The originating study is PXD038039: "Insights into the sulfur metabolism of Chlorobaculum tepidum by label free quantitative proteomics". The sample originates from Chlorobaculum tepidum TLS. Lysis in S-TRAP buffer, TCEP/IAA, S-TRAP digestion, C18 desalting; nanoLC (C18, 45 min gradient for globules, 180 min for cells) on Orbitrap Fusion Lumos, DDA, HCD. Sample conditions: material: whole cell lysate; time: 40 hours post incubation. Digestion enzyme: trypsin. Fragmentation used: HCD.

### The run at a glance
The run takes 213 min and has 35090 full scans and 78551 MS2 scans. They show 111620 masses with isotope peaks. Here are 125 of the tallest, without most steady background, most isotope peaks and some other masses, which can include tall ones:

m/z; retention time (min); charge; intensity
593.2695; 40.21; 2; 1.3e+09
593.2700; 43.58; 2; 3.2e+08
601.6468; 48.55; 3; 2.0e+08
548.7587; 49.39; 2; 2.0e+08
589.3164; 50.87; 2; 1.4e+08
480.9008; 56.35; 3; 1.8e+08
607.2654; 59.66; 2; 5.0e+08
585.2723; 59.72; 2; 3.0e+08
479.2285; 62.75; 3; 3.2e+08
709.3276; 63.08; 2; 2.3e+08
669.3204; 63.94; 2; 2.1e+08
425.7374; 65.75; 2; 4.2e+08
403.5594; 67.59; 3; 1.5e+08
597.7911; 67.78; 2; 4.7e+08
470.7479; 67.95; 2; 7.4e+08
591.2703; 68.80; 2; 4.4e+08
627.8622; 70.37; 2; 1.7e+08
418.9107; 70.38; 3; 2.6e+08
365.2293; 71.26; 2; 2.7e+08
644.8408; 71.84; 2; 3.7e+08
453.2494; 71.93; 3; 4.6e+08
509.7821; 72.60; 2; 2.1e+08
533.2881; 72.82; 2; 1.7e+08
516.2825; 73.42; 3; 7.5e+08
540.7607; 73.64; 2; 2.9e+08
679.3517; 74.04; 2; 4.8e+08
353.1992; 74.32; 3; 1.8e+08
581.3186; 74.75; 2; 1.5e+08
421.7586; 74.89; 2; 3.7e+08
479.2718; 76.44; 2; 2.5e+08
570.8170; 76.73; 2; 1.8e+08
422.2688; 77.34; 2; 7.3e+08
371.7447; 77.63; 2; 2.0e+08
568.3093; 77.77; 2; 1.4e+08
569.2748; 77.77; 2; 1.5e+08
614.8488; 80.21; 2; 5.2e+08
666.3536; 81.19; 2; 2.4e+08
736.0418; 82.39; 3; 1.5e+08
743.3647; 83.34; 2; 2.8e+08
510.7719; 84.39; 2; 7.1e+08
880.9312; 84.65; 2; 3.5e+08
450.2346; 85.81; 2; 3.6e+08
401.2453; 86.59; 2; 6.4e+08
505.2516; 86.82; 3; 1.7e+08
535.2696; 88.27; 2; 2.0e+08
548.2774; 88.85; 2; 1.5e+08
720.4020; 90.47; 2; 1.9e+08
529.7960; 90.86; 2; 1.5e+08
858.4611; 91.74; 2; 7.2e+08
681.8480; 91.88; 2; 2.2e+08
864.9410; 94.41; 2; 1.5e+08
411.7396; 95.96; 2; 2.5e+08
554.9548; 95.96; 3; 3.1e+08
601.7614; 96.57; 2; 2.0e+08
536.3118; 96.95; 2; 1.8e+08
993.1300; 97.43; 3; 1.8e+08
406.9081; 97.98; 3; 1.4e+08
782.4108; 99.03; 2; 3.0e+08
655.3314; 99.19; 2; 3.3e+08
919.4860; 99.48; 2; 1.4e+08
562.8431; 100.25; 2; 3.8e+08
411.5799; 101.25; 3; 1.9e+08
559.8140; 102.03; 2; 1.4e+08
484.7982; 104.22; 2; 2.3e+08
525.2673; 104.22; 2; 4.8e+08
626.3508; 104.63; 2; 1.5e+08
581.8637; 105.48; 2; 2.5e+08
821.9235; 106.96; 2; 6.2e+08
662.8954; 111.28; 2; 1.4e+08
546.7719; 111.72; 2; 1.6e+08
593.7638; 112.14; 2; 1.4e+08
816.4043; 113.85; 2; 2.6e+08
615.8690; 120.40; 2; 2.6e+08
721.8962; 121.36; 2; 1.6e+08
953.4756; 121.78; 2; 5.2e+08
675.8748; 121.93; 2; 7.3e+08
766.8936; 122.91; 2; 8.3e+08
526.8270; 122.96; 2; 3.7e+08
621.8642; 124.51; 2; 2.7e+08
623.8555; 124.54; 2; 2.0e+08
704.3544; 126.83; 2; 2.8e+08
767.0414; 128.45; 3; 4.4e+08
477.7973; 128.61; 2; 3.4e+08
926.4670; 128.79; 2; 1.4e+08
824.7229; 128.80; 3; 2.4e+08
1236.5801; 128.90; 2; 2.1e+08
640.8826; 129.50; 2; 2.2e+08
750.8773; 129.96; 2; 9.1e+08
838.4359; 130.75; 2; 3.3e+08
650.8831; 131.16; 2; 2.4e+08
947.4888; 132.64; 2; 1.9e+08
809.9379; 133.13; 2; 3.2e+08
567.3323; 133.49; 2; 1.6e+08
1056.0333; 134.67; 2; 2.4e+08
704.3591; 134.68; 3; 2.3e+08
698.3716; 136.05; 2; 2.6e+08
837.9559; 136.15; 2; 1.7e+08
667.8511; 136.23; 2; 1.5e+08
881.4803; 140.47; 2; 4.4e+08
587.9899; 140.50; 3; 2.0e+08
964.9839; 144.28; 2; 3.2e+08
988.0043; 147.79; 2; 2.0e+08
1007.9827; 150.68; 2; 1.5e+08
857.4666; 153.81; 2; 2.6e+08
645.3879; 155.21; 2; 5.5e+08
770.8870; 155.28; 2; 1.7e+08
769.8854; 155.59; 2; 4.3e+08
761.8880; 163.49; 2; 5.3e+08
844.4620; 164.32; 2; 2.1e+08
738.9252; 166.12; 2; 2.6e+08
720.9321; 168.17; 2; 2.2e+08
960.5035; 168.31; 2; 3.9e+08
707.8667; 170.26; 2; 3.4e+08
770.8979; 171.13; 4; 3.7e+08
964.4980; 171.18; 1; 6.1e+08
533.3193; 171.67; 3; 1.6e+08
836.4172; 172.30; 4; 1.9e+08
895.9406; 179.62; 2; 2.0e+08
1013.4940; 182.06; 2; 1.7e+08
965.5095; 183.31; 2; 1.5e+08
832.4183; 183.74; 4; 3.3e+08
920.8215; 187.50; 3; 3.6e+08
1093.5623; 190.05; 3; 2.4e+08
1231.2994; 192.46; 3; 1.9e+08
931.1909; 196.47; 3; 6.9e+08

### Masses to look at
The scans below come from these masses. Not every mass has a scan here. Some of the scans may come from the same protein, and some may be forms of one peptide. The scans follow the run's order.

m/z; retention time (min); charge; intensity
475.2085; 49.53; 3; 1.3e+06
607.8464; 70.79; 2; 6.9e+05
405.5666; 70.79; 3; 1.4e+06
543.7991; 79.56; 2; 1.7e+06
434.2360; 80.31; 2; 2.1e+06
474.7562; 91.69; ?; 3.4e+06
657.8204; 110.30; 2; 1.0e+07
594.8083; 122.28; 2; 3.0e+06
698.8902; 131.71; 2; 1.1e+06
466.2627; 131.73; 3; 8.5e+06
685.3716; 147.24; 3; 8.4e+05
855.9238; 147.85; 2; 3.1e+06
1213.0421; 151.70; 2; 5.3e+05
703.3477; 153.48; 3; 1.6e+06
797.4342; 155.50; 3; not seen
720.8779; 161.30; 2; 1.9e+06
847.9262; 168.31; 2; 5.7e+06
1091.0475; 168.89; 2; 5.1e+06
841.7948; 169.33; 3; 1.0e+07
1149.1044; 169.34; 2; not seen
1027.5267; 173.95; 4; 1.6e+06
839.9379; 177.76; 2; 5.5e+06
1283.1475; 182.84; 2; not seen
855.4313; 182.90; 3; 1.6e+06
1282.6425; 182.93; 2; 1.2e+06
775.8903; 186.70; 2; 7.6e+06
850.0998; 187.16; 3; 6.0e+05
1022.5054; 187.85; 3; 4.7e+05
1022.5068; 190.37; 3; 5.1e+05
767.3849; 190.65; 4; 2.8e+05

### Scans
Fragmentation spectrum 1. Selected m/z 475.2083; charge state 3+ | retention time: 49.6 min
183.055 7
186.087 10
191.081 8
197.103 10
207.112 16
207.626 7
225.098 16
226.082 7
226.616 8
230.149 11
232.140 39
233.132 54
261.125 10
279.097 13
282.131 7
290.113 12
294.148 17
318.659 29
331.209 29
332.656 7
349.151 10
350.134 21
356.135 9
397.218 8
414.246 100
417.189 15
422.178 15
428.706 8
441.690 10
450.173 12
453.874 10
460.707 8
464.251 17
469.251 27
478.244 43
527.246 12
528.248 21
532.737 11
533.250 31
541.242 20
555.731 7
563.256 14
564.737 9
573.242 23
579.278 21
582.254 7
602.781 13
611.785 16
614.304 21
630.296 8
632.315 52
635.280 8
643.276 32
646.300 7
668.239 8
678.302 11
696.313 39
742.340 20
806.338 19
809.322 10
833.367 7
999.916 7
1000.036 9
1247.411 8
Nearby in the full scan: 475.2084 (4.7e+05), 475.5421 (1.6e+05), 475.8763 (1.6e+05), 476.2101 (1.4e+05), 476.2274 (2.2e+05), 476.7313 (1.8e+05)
What it could be: unassigned

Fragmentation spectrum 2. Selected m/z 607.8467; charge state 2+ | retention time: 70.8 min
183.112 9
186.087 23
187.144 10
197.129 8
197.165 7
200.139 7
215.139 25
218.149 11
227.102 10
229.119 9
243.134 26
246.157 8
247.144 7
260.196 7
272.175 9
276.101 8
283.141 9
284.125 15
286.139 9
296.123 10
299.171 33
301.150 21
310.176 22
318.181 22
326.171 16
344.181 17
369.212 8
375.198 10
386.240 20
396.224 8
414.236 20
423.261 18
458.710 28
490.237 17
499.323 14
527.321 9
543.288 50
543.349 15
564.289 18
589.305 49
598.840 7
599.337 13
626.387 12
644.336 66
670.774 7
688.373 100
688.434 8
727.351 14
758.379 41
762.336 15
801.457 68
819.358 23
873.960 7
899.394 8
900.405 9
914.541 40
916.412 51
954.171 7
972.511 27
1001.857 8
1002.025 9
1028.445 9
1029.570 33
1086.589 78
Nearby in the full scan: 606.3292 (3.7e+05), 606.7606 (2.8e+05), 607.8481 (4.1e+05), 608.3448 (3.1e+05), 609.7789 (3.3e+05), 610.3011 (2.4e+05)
What it could be: {"KGDLLVVNNSR": 0.99}
Protein: S-adenosylmethionine:tRNA ribosyltransferase-isomerase (queA-2, Q8KCU4)
Ions assigned:
490.237  y4
589.305  y5
688.373  y6
801.457  y7
914.541  y8
1029.570  y9
1086.589  y10
301.150  b3
414.236  b4
527.321  b5
626.387  b6
283.141  b3-H2O
284.125  b3-NH3
396.224  b4-H2O
386.240  a4
499.323  a5
598.840  parent-H2O(2+)
599.337  parent-NH3(2+)
286.139  int GDL
Likely interfering peptide: LWPGSANDAER [z=2] - y3 375.198, y7 762.336, y8 819.358, y9 916.412

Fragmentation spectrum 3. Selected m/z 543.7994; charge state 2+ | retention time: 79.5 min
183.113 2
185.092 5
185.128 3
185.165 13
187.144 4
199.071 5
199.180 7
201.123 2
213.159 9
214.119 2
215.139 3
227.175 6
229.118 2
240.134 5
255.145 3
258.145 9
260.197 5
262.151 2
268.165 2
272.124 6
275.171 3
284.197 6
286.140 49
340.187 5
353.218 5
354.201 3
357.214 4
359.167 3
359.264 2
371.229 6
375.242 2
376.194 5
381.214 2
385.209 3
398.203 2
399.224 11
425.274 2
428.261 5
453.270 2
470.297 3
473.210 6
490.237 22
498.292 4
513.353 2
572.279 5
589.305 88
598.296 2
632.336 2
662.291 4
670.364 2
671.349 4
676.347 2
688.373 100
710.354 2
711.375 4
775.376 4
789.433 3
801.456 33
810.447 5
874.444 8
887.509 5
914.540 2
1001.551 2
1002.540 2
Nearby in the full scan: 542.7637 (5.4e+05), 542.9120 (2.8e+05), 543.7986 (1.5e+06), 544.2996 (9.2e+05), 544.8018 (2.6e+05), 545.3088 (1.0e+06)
Compared with scan 2, this peptide measures about 128.09 Da lighter. Shared peaks include scan 2's y4, y5, y6, y7 and y8. Moved by the same mass: scan 2's b4 to 286.140 (b3 here), b5 to 399.224 (b4 here), b6 to 498.292 (b5 here).
What it could be: {"GDLLVVNNSR": 0.99}
Protein: S-adenosylmethionine:tRNA ribosyltransferase-isomerase (queA-2, Q8KCU4)
Ions assigned:
262.151  y2
376.194  y3
490.237  y4
589.305  y5
688.373  y6
801.456  y7
914.540  y8
286.140  b3
399.224  b4
498.292  b5
359.167  y3-NH3
473.210  y4-NH3
572.279  y5-NH3
670.364  y6-H2O
671.349  y6-NH3
381.214  b4-H2O
258.145  a3
371.229  a4
470.297  a5
185.165  int LV-CO
199.180  int LL-CO
201.123  int DL-CO
213.159  int LV
214.119  int VN
227.175  int LL
229.118  int DL

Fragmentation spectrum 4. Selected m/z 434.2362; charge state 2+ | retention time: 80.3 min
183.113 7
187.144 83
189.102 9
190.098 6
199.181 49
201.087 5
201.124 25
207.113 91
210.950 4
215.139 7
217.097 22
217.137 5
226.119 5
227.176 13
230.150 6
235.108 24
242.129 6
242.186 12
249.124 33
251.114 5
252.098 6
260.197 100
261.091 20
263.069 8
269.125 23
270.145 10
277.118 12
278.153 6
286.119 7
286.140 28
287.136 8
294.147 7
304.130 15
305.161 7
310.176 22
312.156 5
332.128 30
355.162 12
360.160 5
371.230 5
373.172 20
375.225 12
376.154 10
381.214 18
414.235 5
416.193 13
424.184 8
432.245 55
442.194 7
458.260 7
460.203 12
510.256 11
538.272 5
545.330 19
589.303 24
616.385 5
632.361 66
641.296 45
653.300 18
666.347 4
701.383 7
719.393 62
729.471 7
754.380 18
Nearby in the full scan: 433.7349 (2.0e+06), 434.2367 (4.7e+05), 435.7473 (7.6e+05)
What it could be: {"LLMEAYK": 0.90}
Protein: S-adenosylmethionine:tRNA ribosyltransferase-isomerase (queA-2, Q8KCU4)
Ions assigned:
310.176  y2
381.214  y3
510.256  y4
641.296  y5
754.380  y6
227.176  b2
199.181  a2
Likely interfering peptide: FSSIGDLK [z=2] - b2 235.108, y2 260.197, y3 375.225, y4 432.245, y5 545.330, y6 632.361, y7 719.393

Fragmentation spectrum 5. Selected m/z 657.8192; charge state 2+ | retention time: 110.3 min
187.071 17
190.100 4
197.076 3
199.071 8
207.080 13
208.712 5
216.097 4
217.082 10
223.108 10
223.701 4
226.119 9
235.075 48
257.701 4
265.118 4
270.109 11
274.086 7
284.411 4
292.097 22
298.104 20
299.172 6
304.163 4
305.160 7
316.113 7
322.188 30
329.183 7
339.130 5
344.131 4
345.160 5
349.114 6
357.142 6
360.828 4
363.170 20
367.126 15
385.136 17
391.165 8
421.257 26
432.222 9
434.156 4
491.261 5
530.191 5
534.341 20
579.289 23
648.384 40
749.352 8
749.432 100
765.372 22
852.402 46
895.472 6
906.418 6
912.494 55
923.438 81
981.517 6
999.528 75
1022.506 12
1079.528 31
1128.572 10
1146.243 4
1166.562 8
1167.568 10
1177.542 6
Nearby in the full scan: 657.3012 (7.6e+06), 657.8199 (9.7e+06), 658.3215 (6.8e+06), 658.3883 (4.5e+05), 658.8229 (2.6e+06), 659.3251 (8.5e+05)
What it could be: {"EGESYTNLVFR": 0.99}
Protein: Uncharacterized protein (CT0487, Q8KF45)
Ions assigned:
322.188  y2
421.257  y3
534.341  y4
648.384  y5
749.432  y6
912.494  y7
999.528  y8
1128.572  y9
187.071  b2
316.113  b3
305.160  y2-NH3
895.472  y7-NH3
981.517  y8-H2O
491.261  y8-H2O(2+)
298.104  b3-H2O
385.136  b4-H2O
199.071  int ES-H2O
216.097  int TN
217.082  int ES
265.118  int YT
329.183  int TNL
Likely interfering peptide: M[Oxidation]SGVASWFQER [z=2] - b2 235.075, b3 292.097, y2 304.163, b4 391.165, y3 432.222, y4 579.289, y5 765.372, y6 852.402, y7 923.438, y8 1022.506, y9 1079.528, y10 1166.562

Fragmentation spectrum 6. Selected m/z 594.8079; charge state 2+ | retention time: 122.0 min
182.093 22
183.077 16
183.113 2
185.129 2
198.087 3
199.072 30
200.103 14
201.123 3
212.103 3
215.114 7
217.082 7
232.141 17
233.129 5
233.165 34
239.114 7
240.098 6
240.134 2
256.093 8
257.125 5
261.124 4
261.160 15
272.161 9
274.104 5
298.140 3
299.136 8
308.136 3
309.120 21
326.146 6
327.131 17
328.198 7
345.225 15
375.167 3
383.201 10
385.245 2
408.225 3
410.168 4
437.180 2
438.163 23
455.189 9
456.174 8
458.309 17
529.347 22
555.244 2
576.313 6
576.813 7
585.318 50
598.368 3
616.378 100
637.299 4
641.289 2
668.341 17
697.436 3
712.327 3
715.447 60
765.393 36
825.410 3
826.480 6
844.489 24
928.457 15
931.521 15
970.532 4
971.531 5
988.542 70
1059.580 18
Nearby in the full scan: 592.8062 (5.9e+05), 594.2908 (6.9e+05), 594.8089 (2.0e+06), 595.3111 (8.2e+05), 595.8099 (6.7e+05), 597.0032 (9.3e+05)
What it could be: {"FIYPPYNFK": 0.90}
Protein: S-adenosylmethionine:tRNA ribosyltransferase-isomerase (queA-2, Q8KCU4)
Ions assigned:
408.225  y3
668.341  y5
765.393  y6
383.201  y6(2+)
928.457  y7
261.160  b2
233.165  a2

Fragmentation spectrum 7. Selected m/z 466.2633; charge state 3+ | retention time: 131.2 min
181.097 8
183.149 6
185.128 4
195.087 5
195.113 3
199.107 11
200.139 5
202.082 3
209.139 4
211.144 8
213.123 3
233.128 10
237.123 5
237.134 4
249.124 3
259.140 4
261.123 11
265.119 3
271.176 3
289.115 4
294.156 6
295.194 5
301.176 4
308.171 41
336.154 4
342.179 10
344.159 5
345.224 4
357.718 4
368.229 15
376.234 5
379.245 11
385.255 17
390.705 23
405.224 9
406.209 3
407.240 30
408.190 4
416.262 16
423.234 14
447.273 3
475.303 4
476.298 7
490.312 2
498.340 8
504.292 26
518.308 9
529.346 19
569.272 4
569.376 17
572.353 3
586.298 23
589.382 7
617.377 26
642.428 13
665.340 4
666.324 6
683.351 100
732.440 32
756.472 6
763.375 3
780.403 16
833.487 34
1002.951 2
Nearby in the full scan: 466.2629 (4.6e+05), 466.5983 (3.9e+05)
What it could be: {"IGHVPLPPYFTR": 0.99}
Protein: S-adenosylmethionine:tRNA ribosyltransferase-isomerase (queA-2, Q8KCU4)
Ions assigned:
423.234  y3
586.298  y4
683.351  y5
342.179  y5(2+)
780.403  y6
390.705  y6(2+)
308.171  b3
407.240  b4
504.292  b5
617.377  b6
357.718  b7(2+)
259.140  y2-NH3
405.224  y3-H2O
406.209  y3-NH3
569.272  y4-NH3
665.340  y5-H2O
666.324  y5-NH3
763.375  y6-NH3
379.245  a4
476.298  a5
589.382  a6
183.149  int PL-CO
195.087  int GH
195.113  int PP
209.139  int HV-CO
211.144  int PL
233.128  int PY-CO
237.134  int HV
249.124  int FT
261.123  int PY
294.156  int GHV
408.190  int PYF
447.273  int HVPL

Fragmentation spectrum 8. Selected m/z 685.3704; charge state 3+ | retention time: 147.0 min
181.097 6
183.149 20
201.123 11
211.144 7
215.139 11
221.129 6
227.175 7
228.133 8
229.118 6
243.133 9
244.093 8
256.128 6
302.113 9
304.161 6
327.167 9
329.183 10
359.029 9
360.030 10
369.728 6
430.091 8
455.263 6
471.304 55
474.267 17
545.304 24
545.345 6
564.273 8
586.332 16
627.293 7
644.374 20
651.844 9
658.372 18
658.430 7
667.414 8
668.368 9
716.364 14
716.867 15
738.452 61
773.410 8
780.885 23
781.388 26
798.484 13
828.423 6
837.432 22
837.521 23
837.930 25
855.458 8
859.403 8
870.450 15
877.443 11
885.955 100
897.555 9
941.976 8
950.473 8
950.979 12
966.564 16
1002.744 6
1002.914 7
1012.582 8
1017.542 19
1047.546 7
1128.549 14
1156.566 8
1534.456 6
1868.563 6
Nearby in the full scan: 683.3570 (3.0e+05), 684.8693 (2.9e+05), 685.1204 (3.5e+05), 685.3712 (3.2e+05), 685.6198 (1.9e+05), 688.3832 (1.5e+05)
What it could be: {"ELNKEAGLWDVLVDPARK picked at isotope +1": 0.85, "another sequence or form": 0.15}
Protein: S-adenosylmethionine:tRNA ribosyltransferase-isomerase (queA-2, Q8KCU4)
Ions assigned:
471.304  y4
586.332  y5
798.484  y7
897.555  y8
1012.582  y9
243.133  b2
855.458  b8
1156.566  b10
668.368  y6-NH3
215.139  a2
329.183  a3

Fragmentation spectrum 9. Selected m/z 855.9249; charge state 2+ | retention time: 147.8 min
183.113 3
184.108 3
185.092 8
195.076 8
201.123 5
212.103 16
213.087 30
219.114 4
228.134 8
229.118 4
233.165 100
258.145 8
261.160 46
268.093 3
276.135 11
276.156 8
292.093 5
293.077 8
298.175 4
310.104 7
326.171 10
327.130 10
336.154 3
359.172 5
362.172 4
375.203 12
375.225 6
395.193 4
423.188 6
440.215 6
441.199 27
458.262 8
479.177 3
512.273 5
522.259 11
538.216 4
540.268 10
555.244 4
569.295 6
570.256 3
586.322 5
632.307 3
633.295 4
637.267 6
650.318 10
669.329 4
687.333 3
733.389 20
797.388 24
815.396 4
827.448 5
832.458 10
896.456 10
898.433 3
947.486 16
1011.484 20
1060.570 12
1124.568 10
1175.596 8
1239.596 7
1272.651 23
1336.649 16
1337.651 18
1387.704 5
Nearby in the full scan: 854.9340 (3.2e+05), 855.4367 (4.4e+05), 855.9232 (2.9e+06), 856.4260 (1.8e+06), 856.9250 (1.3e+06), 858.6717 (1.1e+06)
What it could be: {"FLNPDIDVFQM[Oxidation]VEK": 0.99}
Protein: S-adenosylmethionine:tRNA ribosyltransferase-isomerase (queA-2, Q8KCU4)
Ions assigned:
276.156  y2
375.225  y3
522.259  y4
650.318  y5
797.388  y6
896.456  y7
1011.484  y8
1124.568  y9
1239.596  y10
261.160  b2
375.203  b3
815.396  b7
258.145  y2-H2O
458.262  y4-CH4SO
586.322  y5-CH4SO
632.307  y5-H2O
633.295  y5-NH3
733.389  y6-CH4SO
832.458  y7-CH4SO
440.215  y7-NH3(2+)
947.486  y8-CH4SO
1060.570  y9-CH4SO
1175.596  y10-CH4SO
1272.651  y11-CH4SO
570.256  b5-NH3
233.165  a2
184.108  int NP-CO
185.092  int PD-CO
201.123  int DI-CO
212.103  int NP
213.087  int PD
228.134  int LN
229.118  int DI
276.135  int FQ
326.171  int PDI
327.130  int NPD
362.172  int DVF
441.199  int PDID
540.268  int PDIDV
687.333  int PDIDVF

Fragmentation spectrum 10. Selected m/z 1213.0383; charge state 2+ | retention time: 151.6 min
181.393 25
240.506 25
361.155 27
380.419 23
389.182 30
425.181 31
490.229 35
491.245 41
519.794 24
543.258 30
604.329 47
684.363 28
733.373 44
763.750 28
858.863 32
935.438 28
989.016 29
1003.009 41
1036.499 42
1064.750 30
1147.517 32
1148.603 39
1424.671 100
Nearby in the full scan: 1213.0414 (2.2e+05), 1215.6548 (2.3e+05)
What it could be: {"MDSEYFNIPYQTAMEINETK picked at isotope +1": 0.85, "another sequence or form": 0.15}
Protein: S-adenosylmethionine:tRNA ribosyltransferase-isomerase (queA-2, Q8KCU4)
Ions assigned:
491.245  y4
604.329  y5
733.373  y6
1036.499  y9
1424.671  y12
389.182  int PYQ
425.181  int YFN
490.229  int PYQT

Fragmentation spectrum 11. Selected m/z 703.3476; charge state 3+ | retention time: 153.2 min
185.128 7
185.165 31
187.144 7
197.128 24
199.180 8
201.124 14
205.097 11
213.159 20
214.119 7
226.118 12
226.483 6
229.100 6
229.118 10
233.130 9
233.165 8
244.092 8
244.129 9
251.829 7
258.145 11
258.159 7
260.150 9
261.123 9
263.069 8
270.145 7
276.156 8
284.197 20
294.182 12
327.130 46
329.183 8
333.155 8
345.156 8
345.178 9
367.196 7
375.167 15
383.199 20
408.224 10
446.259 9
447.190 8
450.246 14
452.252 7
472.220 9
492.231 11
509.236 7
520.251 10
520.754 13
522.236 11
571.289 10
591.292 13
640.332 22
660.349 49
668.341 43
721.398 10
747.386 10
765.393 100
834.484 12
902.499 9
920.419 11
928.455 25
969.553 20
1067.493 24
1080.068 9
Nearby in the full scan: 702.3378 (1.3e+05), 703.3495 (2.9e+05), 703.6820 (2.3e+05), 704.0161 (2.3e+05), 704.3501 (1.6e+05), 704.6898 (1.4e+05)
Relative to scan 6, this peptide measures about 919.42 Da heavier. The peaks in common include scan 6's y3, y5, y6, y6(2+) and y7.
What it could be: {"FGQGWTDKFIYPPYNFK": 0.99}
Protein: S-adenosylmethionine:tRNA ribosyltransferase-isomerase (queA-2, Q8KCU4)
Ions assigned:
294.182  y2
408.224  y3
571.289  y4
668.341  y5
765.393  y6
383.199  y6(2+)
928.455  y7
205.097  b2
333.155  b3
920.419  b8
1067.493  b9
345.156  int GWT
345.178  int TDK
375.167  int PYN
472.220  int PPYN
522.236  int PYNF

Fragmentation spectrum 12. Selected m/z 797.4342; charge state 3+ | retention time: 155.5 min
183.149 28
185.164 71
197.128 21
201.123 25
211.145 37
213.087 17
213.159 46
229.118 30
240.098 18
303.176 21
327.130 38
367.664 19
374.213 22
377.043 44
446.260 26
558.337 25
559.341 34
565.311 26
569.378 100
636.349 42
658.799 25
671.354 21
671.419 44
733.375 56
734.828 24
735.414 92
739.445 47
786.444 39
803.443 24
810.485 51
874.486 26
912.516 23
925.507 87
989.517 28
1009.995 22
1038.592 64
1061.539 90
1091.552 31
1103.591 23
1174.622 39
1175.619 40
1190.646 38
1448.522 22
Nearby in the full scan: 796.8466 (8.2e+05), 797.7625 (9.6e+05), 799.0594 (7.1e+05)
What it could be: no reliable match
Several fragments fit a peptide of similar m/z: GITNLHVPNDIIIDASM[Oxidation]PVVVR [z=3] - y5 569.378, b6 636.349, b7 735.414, y7 803.443, y8 874.486, b10 1061.539, b11 1174.622

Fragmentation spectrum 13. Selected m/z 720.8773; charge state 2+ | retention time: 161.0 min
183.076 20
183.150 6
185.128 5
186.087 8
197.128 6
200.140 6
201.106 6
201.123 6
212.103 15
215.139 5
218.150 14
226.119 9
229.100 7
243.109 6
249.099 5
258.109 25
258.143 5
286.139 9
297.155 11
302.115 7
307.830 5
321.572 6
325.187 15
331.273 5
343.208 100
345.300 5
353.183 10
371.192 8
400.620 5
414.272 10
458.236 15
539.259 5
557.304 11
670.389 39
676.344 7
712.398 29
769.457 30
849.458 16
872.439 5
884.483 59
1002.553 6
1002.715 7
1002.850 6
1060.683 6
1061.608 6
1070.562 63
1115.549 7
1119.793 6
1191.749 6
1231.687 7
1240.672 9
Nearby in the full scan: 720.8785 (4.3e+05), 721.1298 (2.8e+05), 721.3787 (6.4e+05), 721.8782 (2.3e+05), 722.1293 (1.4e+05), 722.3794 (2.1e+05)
What it could be: {"EAGLWDVLVDPAR": 0.99}
Protein: S-adenosylmethionine:tRNA ribosyltransferase-isomerase (queA-2, Q8KCU4)
Ions assigned:
343.208  y3
458.236  y4
557.304  y5
670.389  y6
769.457  y7
884.483  y8
1070.562  y9
1240.672  y11
258.109  b3
371.192  b4
183.076  b2-H2O
353.183  b4-H2O
539.259  b5-H2O
302.115  int WD

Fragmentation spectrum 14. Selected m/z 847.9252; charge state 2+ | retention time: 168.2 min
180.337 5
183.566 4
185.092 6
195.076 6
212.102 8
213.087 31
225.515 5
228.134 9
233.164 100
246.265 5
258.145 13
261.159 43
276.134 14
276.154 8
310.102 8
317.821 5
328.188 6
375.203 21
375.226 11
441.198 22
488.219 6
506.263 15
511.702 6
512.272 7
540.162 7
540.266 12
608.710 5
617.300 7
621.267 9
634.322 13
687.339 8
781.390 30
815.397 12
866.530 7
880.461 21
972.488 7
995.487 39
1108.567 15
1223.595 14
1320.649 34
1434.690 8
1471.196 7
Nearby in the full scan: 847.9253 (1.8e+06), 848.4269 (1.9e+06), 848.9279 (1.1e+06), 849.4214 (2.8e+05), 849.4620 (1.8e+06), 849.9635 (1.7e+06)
Relative to scan 9, this peptide measures about 16.00 Da lighter. The peaks in common include scan 9's b2, b3, b7, y2 and y3. Moved by the same mass: scan 9's y4 to 506.263, y5 to 634.322, y6 to 781.390, y7 to 880.461, y8 to 995.487.
What it could be: {"FLNPDIDVFQMVEK": 0.99}
Protein: S-adenosylmethionine:tRNA ribosyltransferase-isomerase (queA-2, Q8KCU4)
Ions assigned:
276.154  y2
375.226  y3
506.263  y4
634.322  y5
781.390  y6
880.461  y7
995.487  y8
1108.567  y9
1223.595  y10
1434.690  y12
261.159  b2
375.203  b3
815.397  b7
258.145  y2-H2O
617.300  y5-NH3
233.164  a2
185.092  int PD-CO
212.102  int NP
213.087  int PD
228.134  int LN
276.134  int FQ
328.188  int IDV
441.198  int PDID
488.219  int QMVE
540.266  int PDIDV
687.339  int PDIDVF

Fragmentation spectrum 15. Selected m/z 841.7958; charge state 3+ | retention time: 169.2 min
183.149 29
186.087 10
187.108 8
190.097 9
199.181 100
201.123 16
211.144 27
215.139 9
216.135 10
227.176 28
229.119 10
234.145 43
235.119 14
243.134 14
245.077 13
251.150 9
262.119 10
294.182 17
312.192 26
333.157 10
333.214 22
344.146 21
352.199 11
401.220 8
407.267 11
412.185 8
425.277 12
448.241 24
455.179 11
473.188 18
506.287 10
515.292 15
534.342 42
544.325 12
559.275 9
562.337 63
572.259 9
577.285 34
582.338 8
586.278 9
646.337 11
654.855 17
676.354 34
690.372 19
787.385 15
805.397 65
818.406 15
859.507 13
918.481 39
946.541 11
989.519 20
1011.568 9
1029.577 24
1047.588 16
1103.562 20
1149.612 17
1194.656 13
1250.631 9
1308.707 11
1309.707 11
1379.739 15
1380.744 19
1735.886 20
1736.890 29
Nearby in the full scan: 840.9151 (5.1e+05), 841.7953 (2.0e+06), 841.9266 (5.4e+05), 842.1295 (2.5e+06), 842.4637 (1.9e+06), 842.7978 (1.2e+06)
What it could be: {"ILPLTLHPSLSTFNAIEVEDVSK": 0.95}
Protein: S-adenosylmethionine:tRNA ribosyltransferase-isomerase (queA-2, Q8KCU4)
Ions assigned:
234.145  y2
333.214  y3
448.241  y4
577.285  y5
676.354  y6
805.397  y7
918.481  y8
989.519  y9
1103.562  y10
1250.631  y11
1735.886  y16
227.176  b2
216.135  y2-H2O
559.275  y5-H2O
787.385  y7-H2O
534.342  b10-H2O(2+)
1029.577  b19-H2O(2+)
199.181  a2
183.149  int LP-CO
186.087  int NA
187.108  int VS
201.123  int SL
211.144  int LP
215.139  int LT
229.119  int EV
235.119  int HP
243.134  int IE
245.077  int ED
251.150  int LH
262.119  int FN
294.182  int PLT-H2O
312.192  int PLT
333.157  int FNA
344.146  int VED
352.199  int TLH
425.277  int LPLT
473.188  int EVED
562.337  int PLTLH
1736.890  y16 M+1

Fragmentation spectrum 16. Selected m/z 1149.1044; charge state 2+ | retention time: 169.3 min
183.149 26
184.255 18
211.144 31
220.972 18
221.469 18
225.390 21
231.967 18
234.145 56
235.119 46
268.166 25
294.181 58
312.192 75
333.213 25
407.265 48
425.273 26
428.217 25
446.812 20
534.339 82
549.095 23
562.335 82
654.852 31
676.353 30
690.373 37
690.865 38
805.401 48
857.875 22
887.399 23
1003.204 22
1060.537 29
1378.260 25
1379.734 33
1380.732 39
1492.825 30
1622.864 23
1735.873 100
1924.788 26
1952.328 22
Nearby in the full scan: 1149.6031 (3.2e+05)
Against scan 15, the neutral mass is about 226.17 Da lighter. Recurring here: scan 15's y2, y3, y6, y7 and y16.
What it could be: {"PLTLHPSLSTFNAIEVEDVSK": 0.99}
Protein: S-adenosylmethionine:tRNA ribosyltransferase-isomerase (queA-2, Q8KCU4)
Ions assigned:
234.145  y2
333.213  y3
676.353  y6
805.401  y7
1735.873  y16
211.144  b2
312.192  b3
425.273  b4
562.335  b5
654.852  b12(2+)
1379.734  b13
690.373  b13(2+)
1492.825  b14
294.181  b3-H2O
407.265  b4-H2O
183.149  a2
534.339  a5
235.119  int HP
428.217  int NAIE
1380.732  b13 M+1

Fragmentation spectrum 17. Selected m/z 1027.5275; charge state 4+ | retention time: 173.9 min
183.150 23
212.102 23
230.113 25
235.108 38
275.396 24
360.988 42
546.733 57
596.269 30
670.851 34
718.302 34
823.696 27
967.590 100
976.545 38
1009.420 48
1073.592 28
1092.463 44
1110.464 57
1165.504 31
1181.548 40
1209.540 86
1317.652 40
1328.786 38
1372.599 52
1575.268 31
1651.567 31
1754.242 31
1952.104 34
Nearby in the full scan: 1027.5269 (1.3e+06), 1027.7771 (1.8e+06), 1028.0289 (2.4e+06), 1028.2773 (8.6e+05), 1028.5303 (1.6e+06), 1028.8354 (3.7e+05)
What it could be: {"ETDRTDYQTVYASQTGAVVAPM[Oxidation]AGLHFTIPLLQQLQK": 0.60, "another sequence or form": 0.40}
Protein: S-adenosylmethionine:tRNA ribosyltransferase-isomerase (queA-2, Q8KCU4), if the peptide is right
Ions assigned:
967.590  y8
1328.786  y11
718.302  b6
1009.420  b8
1110.464  b9
1209.540  b10
1372.599  b11
1092.463  b9-H2O
546.733  b9-H2O(2+)
596.269  b10-H2O(2+)
212.102  int QT-H2O
230.113  int QT
235.108  int YA

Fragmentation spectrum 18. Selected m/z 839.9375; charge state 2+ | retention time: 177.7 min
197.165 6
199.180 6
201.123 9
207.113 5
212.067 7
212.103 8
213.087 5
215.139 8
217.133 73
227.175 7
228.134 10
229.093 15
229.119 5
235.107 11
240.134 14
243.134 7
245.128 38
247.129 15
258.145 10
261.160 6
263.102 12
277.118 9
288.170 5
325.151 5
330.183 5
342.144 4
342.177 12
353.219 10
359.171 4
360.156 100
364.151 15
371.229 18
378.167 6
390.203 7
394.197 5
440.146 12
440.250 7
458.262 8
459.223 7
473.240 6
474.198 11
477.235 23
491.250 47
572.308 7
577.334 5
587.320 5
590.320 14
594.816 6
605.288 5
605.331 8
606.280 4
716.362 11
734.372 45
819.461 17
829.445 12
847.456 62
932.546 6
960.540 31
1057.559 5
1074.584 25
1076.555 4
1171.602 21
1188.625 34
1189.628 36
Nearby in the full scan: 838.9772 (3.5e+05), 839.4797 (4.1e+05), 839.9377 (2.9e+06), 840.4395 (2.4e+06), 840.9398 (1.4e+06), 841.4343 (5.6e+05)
What it could be: {"KELSFEIINNPFDL": 0.99}
Protein: Uncharacterized protein (CT0487, Q8KF45)
Ions assigned:
247.129  y2
394.197  y3
491.250  y4
605.288  y5
258.145  b2
371.229  b3
458.262  b4
605.331  b5
734.372  b6
847.456  b7
960.540  b8
1074.584  b9
1188.625  b10
594.816  b10(2+)
229.119  y2-H2O
473.240  y4-H2O
240.134  b2-H2O
353.219  b3-H2O
440.250  b4-H2O
587.320  b5-H2O
716.362  b6-H2O
829.445  b7-H2O
1057.559  b9-NH3
1171.602  b10-NH3
577.334  a5
819.461  a7
932.546  a8
199.180  int II-CO
201.123  int LS
207.113  int SF-CO
212.103  int NP
215.139  int EL-CO
217.133  int PF-CO
227.175  int II
228.134  int IN
229.093  int NN
235.107  int SF
243.134  int EL
245.128  int PF
263.102  int FD
277.118  int FE
342.177  int INN
359.171  int NPF
360.156  int PFD
364.151  int SFE
390.203  int FEI
474.198  int NPFD
477.235  int ELSF
1189.628  b10 M+1

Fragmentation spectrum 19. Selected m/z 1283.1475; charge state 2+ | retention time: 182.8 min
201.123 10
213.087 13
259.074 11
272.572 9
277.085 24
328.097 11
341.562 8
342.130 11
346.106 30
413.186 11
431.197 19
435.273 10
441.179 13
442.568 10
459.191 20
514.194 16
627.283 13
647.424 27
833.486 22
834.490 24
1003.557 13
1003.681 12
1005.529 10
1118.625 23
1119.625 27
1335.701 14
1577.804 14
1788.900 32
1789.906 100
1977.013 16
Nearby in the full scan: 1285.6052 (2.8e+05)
What it could be: {"EM[Oxidation]SLLSVPDEITDLGDADVIFIR picked at isotope +1": 0.90}
Protein: Uncharacterized protein (CT0487, Q8KF45)
Ions assigned:
435.273  y3
647.424  y5
833.486  y7
1005.529  y9
1118.625  y10
1788.900  y16
277.085  b2
213.087  b2-CH4SO
259.074  b2-H2O
346.106  b3-H2O
459.191  b4-H2O
342.130  int PDE
834.490  y7 M+1
1119.625  y10 M+1
1789.906  y16 M+1

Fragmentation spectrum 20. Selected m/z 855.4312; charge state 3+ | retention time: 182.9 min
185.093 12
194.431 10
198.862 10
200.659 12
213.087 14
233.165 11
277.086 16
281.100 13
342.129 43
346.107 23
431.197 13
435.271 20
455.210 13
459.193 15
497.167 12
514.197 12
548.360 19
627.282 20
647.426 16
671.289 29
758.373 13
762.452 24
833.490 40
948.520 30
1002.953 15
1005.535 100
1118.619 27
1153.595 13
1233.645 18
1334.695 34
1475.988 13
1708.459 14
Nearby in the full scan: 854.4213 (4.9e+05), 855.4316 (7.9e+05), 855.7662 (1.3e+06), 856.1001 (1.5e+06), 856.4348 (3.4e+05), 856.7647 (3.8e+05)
What it could be: {"EM[Oxidation]SLLSVPDEITDLGDADVIFIR": 0.99}
Protein: Uncharacterized protein (CT0487, Q8KF45)
Ions assigned:
435.271  y3
548.360  y4
647.426  y5
762.452  y6
833.490  y7
948.520  y8
1005.535  y9
1118.619  y10
1233.645  y11
1334.695  y12
277.086  b2
213.087  b2-CH4SO
346.107  b3-H2O
459.193  b4-H2O
758.373  b7-H2O
342.129  int PDE
671.289  int PDEITD

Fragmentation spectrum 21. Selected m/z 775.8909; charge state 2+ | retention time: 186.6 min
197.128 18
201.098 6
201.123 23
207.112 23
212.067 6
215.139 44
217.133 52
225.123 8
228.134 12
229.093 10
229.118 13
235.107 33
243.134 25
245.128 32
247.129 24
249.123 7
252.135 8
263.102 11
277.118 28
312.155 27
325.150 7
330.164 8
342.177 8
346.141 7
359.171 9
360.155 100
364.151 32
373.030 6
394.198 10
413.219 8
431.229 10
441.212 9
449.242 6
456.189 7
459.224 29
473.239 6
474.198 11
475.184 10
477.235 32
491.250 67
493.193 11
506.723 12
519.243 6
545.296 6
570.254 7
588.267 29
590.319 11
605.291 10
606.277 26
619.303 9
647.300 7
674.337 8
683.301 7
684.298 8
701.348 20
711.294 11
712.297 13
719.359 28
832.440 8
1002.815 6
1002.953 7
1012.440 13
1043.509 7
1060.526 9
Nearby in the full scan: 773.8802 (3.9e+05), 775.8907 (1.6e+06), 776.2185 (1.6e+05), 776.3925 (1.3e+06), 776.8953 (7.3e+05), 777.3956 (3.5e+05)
Against scan 18, the neutral mass is about 128.09 Da lighter. Shared peaks include that scan's y2, y3, y4 and y5. Shifted by that mass: scan 18's b3 to 243.134 (b2 here), b4 to 330.164 (b3 here), b5 to 477.235 (b4 here), b6 to 606.277 (b5 here), b7 to 719.359 (b6 here).
What it could be: {"ELSFEIINNPFDL": 0.99}
Protein: Uncharacterized protein (CT0487, Q8KF45)
Ions assigned:
247.129  y2
394.198  y3
491.250  y4
605.291  y5
243.134  b2
330.164  b3
477.235  b4
606.277  b5
719.359  b6
832.440  b7
1060.526  b9
229.118  y2-H2O
473.239  y4-H2O
225.123  b2-H2O
312.155  b3-H2O
459.224  b4-H2O
588.267  b5-H2O
701.348  b6-H2O
1043.509  b9-NH3
215.139  a2
449.242  a4
201.098  int NN-CO
201.123  int LS
207.112  int SF-CO
217.133  int PF-CO
228.134  int IN
229.093  int NN
235.107  int SF
245.128  int PF
249.123  int FE-CO
263.102  int FD
277.118  int FE
342.177  int INN
346.141  int SFE-H2O
359.171  int NPF
360.155  int PFD
364.151  int SFE
474.198  int NPFD

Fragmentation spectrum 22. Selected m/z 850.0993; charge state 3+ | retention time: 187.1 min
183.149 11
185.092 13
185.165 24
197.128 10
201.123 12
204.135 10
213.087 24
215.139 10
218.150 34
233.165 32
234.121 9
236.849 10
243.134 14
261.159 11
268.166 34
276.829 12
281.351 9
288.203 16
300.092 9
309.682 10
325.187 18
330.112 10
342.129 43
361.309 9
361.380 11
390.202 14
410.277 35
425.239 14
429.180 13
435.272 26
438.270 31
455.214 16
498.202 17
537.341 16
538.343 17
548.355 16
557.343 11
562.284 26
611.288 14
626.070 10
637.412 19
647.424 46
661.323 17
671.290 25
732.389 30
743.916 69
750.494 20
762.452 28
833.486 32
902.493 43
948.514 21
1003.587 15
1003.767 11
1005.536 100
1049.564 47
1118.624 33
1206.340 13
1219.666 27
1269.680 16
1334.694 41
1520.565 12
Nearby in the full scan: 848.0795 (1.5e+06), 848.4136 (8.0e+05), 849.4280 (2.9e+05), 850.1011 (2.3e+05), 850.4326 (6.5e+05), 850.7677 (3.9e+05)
Relative to scan 20, the neutral mass is about 16.00 Da lighter. Recurring here: scan 20's y4, y5, y6, y7, y8, y9, y10 and y12.
What it could be: {"EMSLLSVPDEITDLGDADVIFIR": 0.99}
Protein: Uncharacterized protein (CT0487, Q8KF45)
Ions assigned:
288.203  y2
435.272  y3
548.355  y4
647.424  y5
762.452  y6
833.486  y7
948.514  y8
1005.536  y9
1118.624  y10
1334.694  y12
661.323  b6
330.112  b3-H2O
342.129  int PDE
455.214  int PDEI
671.290  int PDEITD

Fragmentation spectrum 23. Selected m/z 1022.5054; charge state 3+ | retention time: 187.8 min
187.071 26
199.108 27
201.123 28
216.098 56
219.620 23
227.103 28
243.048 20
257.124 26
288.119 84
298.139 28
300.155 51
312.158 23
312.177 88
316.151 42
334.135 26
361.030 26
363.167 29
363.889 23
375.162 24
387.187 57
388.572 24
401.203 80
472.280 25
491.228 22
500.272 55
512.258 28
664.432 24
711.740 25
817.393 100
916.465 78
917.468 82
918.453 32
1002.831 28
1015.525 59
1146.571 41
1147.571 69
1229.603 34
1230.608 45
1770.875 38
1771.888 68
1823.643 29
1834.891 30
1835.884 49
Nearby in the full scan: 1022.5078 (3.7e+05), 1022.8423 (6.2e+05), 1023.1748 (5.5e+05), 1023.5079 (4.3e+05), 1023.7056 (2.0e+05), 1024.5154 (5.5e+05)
What it could be: {"VTDALITNFQQPETTLM[Oxidation]MVVSAFAEHR": 0.90}
Protein: S-adenosylmethionine:tRNA ribosyltransferase-isomerase (queA-2, Q8KCU4)
Ions assigned:
312.177  y2
512.258  y4
817.393  y7
916.465  y8
1015.525  y9
1146.571  y10
1834.891  y16
201.123  b2
316.151  b3
387.187  b4
500.272  b5
1229.603  y11-CH4SO
1770.875  y16-CH4SO
298.139  b3-H2O
472.280  a5
288.119  int TDA
300.155  int DAL
363.167  int TNF
401.203  int TDAL
491.228  int TNFQ
917.468  y8 M+1
1230.608  y11-CH4SO M+1
1771.888  y16-CH4SO M+1
1835.884  y16 M+1

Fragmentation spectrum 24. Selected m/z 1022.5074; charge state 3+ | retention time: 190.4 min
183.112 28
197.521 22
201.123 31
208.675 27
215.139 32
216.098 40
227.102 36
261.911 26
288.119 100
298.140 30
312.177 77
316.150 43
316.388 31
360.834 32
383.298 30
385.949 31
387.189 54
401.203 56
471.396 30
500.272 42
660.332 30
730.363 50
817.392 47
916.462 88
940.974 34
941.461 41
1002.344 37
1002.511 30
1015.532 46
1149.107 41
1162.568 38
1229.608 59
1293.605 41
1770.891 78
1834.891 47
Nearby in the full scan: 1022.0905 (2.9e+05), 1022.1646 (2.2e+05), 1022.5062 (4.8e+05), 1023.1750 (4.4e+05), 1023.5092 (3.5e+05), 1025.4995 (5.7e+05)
The same precursor as scan 23, but 3 min later. A modification may sit on another residue here, which would move the fragments between the two sites. Recurring here: scan 23's b3, b4, b5, y2, y7, y8, y9 and y16.
What it could be: {"VTDALITNFQQPETTLMM[Oxidation]VVSAFAEHR": 0.85, "another sequence or form": 0.15}
Protein: S-adenosylmethionine:tRNA ribosyltransferase-isomerase (queA-2, Q8KCU4)
Ions assigned:
312.177  y2
730.363  y6
817.392  y7
916.462  y8
1015.532  y9
1162.568  y10
1293.605  y11
1834.891  y16
201.123  b2
316.150  b3
387.189  b4
500.272  b5
1229.608  y11-CH4SO
1770.891  y16-CH4SO
183.112  b2-H2O
298.140  b3-H2O
215.139  int IT
216.098  int TN
227.102  int PE
288.119  int TDA
401.203  int TDAL

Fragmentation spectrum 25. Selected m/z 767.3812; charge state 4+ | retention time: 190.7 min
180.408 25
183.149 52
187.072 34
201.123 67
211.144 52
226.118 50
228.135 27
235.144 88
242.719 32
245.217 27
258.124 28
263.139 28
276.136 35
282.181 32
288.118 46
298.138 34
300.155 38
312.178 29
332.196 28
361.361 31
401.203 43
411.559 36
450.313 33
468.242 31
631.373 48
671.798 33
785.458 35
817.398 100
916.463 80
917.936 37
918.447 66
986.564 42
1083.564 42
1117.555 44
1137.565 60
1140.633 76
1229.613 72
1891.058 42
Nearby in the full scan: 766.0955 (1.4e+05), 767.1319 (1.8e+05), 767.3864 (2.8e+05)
What it could be: {"VTDALITNFQQPETTLM[Oxidation]MVVSAFAEHR picked at isotope +1": 0.30, "VTDALITNFQQPETTLMM[Oxidation]VVSAFAEHR picked at isotope +1": 0.25, "another sequence or form": 0.45}
Positional isomers that this scan does not fully resolve.
Protein: S-adenosylmethionine:tRNA ribosyltransferase-isomerase (queA-2, Q8KCU4), if the peptide is right
Ions assigned for the first candidate:
312.178  y2
817.398  y7
916.463  y8
917.936  y16(2+)
201.123  b2
1229.613  y11-CH4SO
298.138  b3-H2O
288.118  int TDA
300.155  int DAL
401.203  int TDAL

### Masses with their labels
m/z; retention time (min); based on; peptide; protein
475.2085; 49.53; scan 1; unknown; -
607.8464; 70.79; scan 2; KGDLLVVNNSR; queA-2
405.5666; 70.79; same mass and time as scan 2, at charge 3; KGDLLVVNNSR; queA-2
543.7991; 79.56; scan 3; GDLLVVNNSR; queA-2
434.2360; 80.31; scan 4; LLMEAYK; queA-2
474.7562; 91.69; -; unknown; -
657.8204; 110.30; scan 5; EGESYTNLVFR; Uncharacterized protein (Q8KF45)
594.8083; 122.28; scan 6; FIYPPYNFK; queA-2
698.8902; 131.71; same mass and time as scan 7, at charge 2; IGHVPLPPYFTR; queA-2
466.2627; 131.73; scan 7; IGHVPLPPYFTR; queA-2
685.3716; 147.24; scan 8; ELNKEAGLWDVLVDPARK picked at isotope +1; queA-2
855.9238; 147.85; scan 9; FLNPDIDVFQM[Oxidation]VEK; queA-2
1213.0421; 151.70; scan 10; MDSEYFNIPYQTAMEINETK picked at isotope +1; queA-2
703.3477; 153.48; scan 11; FGQGWTDKFIYPPYNFK; queA-2
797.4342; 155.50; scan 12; unknown; -
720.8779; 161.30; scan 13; EAGLWDVLVDPAR; queA-2
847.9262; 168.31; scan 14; FLNPDIDVFQMVEK; queA-2
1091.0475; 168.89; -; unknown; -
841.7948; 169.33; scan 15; ILPLTLHPSLSTFNAIEVEDVSK; queA-2
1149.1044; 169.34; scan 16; PLTLHPSLSTFNAIEVEDVSK; queA-2
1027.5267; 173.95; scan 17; ETDRTDYQTVYASQTGAVVAPM[Oxidation]AGLHFTIPLLQQLQK (uncertain); queA-2, if the peptide is right
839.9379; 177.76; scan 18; KELSFEIINNPFDL; Uncharacterized protein (Q8KF45)
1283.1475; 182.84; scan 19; EM[Oxidation]SLLSVPDEITDLGDADVIFIR picked at isotope +1; Uncharacterized protein (Q8KF45)
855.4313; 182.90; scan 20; EM[Oxidation]SLLSVPDEITDLGDADVIFIR; Uncharacterized protein (Q8KF45)
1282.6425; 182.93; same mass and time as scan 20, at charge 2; EM[Oxidation]SLLSVPDEITDLGDADVIFIR; Uncharacterized protein (Q8KF45)
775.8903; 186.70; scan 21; ELSFEIINNPFDL; Uncharacterized protein (Q8KF45)
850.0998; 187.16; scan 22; EMSLLSVPDEITDLGDADVIFIR; Uncharacterized protein (Q8KF45)
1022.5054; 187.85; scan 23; VTDALITNFQQPETTLM[Oxidation]MVVSAFAEHR; queA-2
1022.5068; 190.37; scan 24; VTDALITNFQQPETTLMM[Oxidation]VVSAFAEHR; queA-2
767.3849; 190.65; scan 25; VTDALITNFQQPETTLM[Oxidation]MVVSAFAEHR picked at isotope +1 (only a guess); queA-2, if the peptide is right

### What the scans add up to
- Scans 2, 3, 4, 6, 7, 8, 9, 10, 11, 13, 14, 15, 16, 23 and 24: 13 peptides of S-adenosylmethionine:tRNA ribosyltransferase-isomerase (queA-2, Q8KCU4). These scans cover residues 52-62, 86-103, 133-158, 203-225, 228-247 and 277-327 of its 346 residues. Scans 17 and 25 may belong here too.
- Scans 5, 18, 19, 20, 21 and 22: 4 peptides of Uncharacterized protein (CT0487, Q8KF45). These scans cover residues 37-70 and 115-128 of its 128 residues.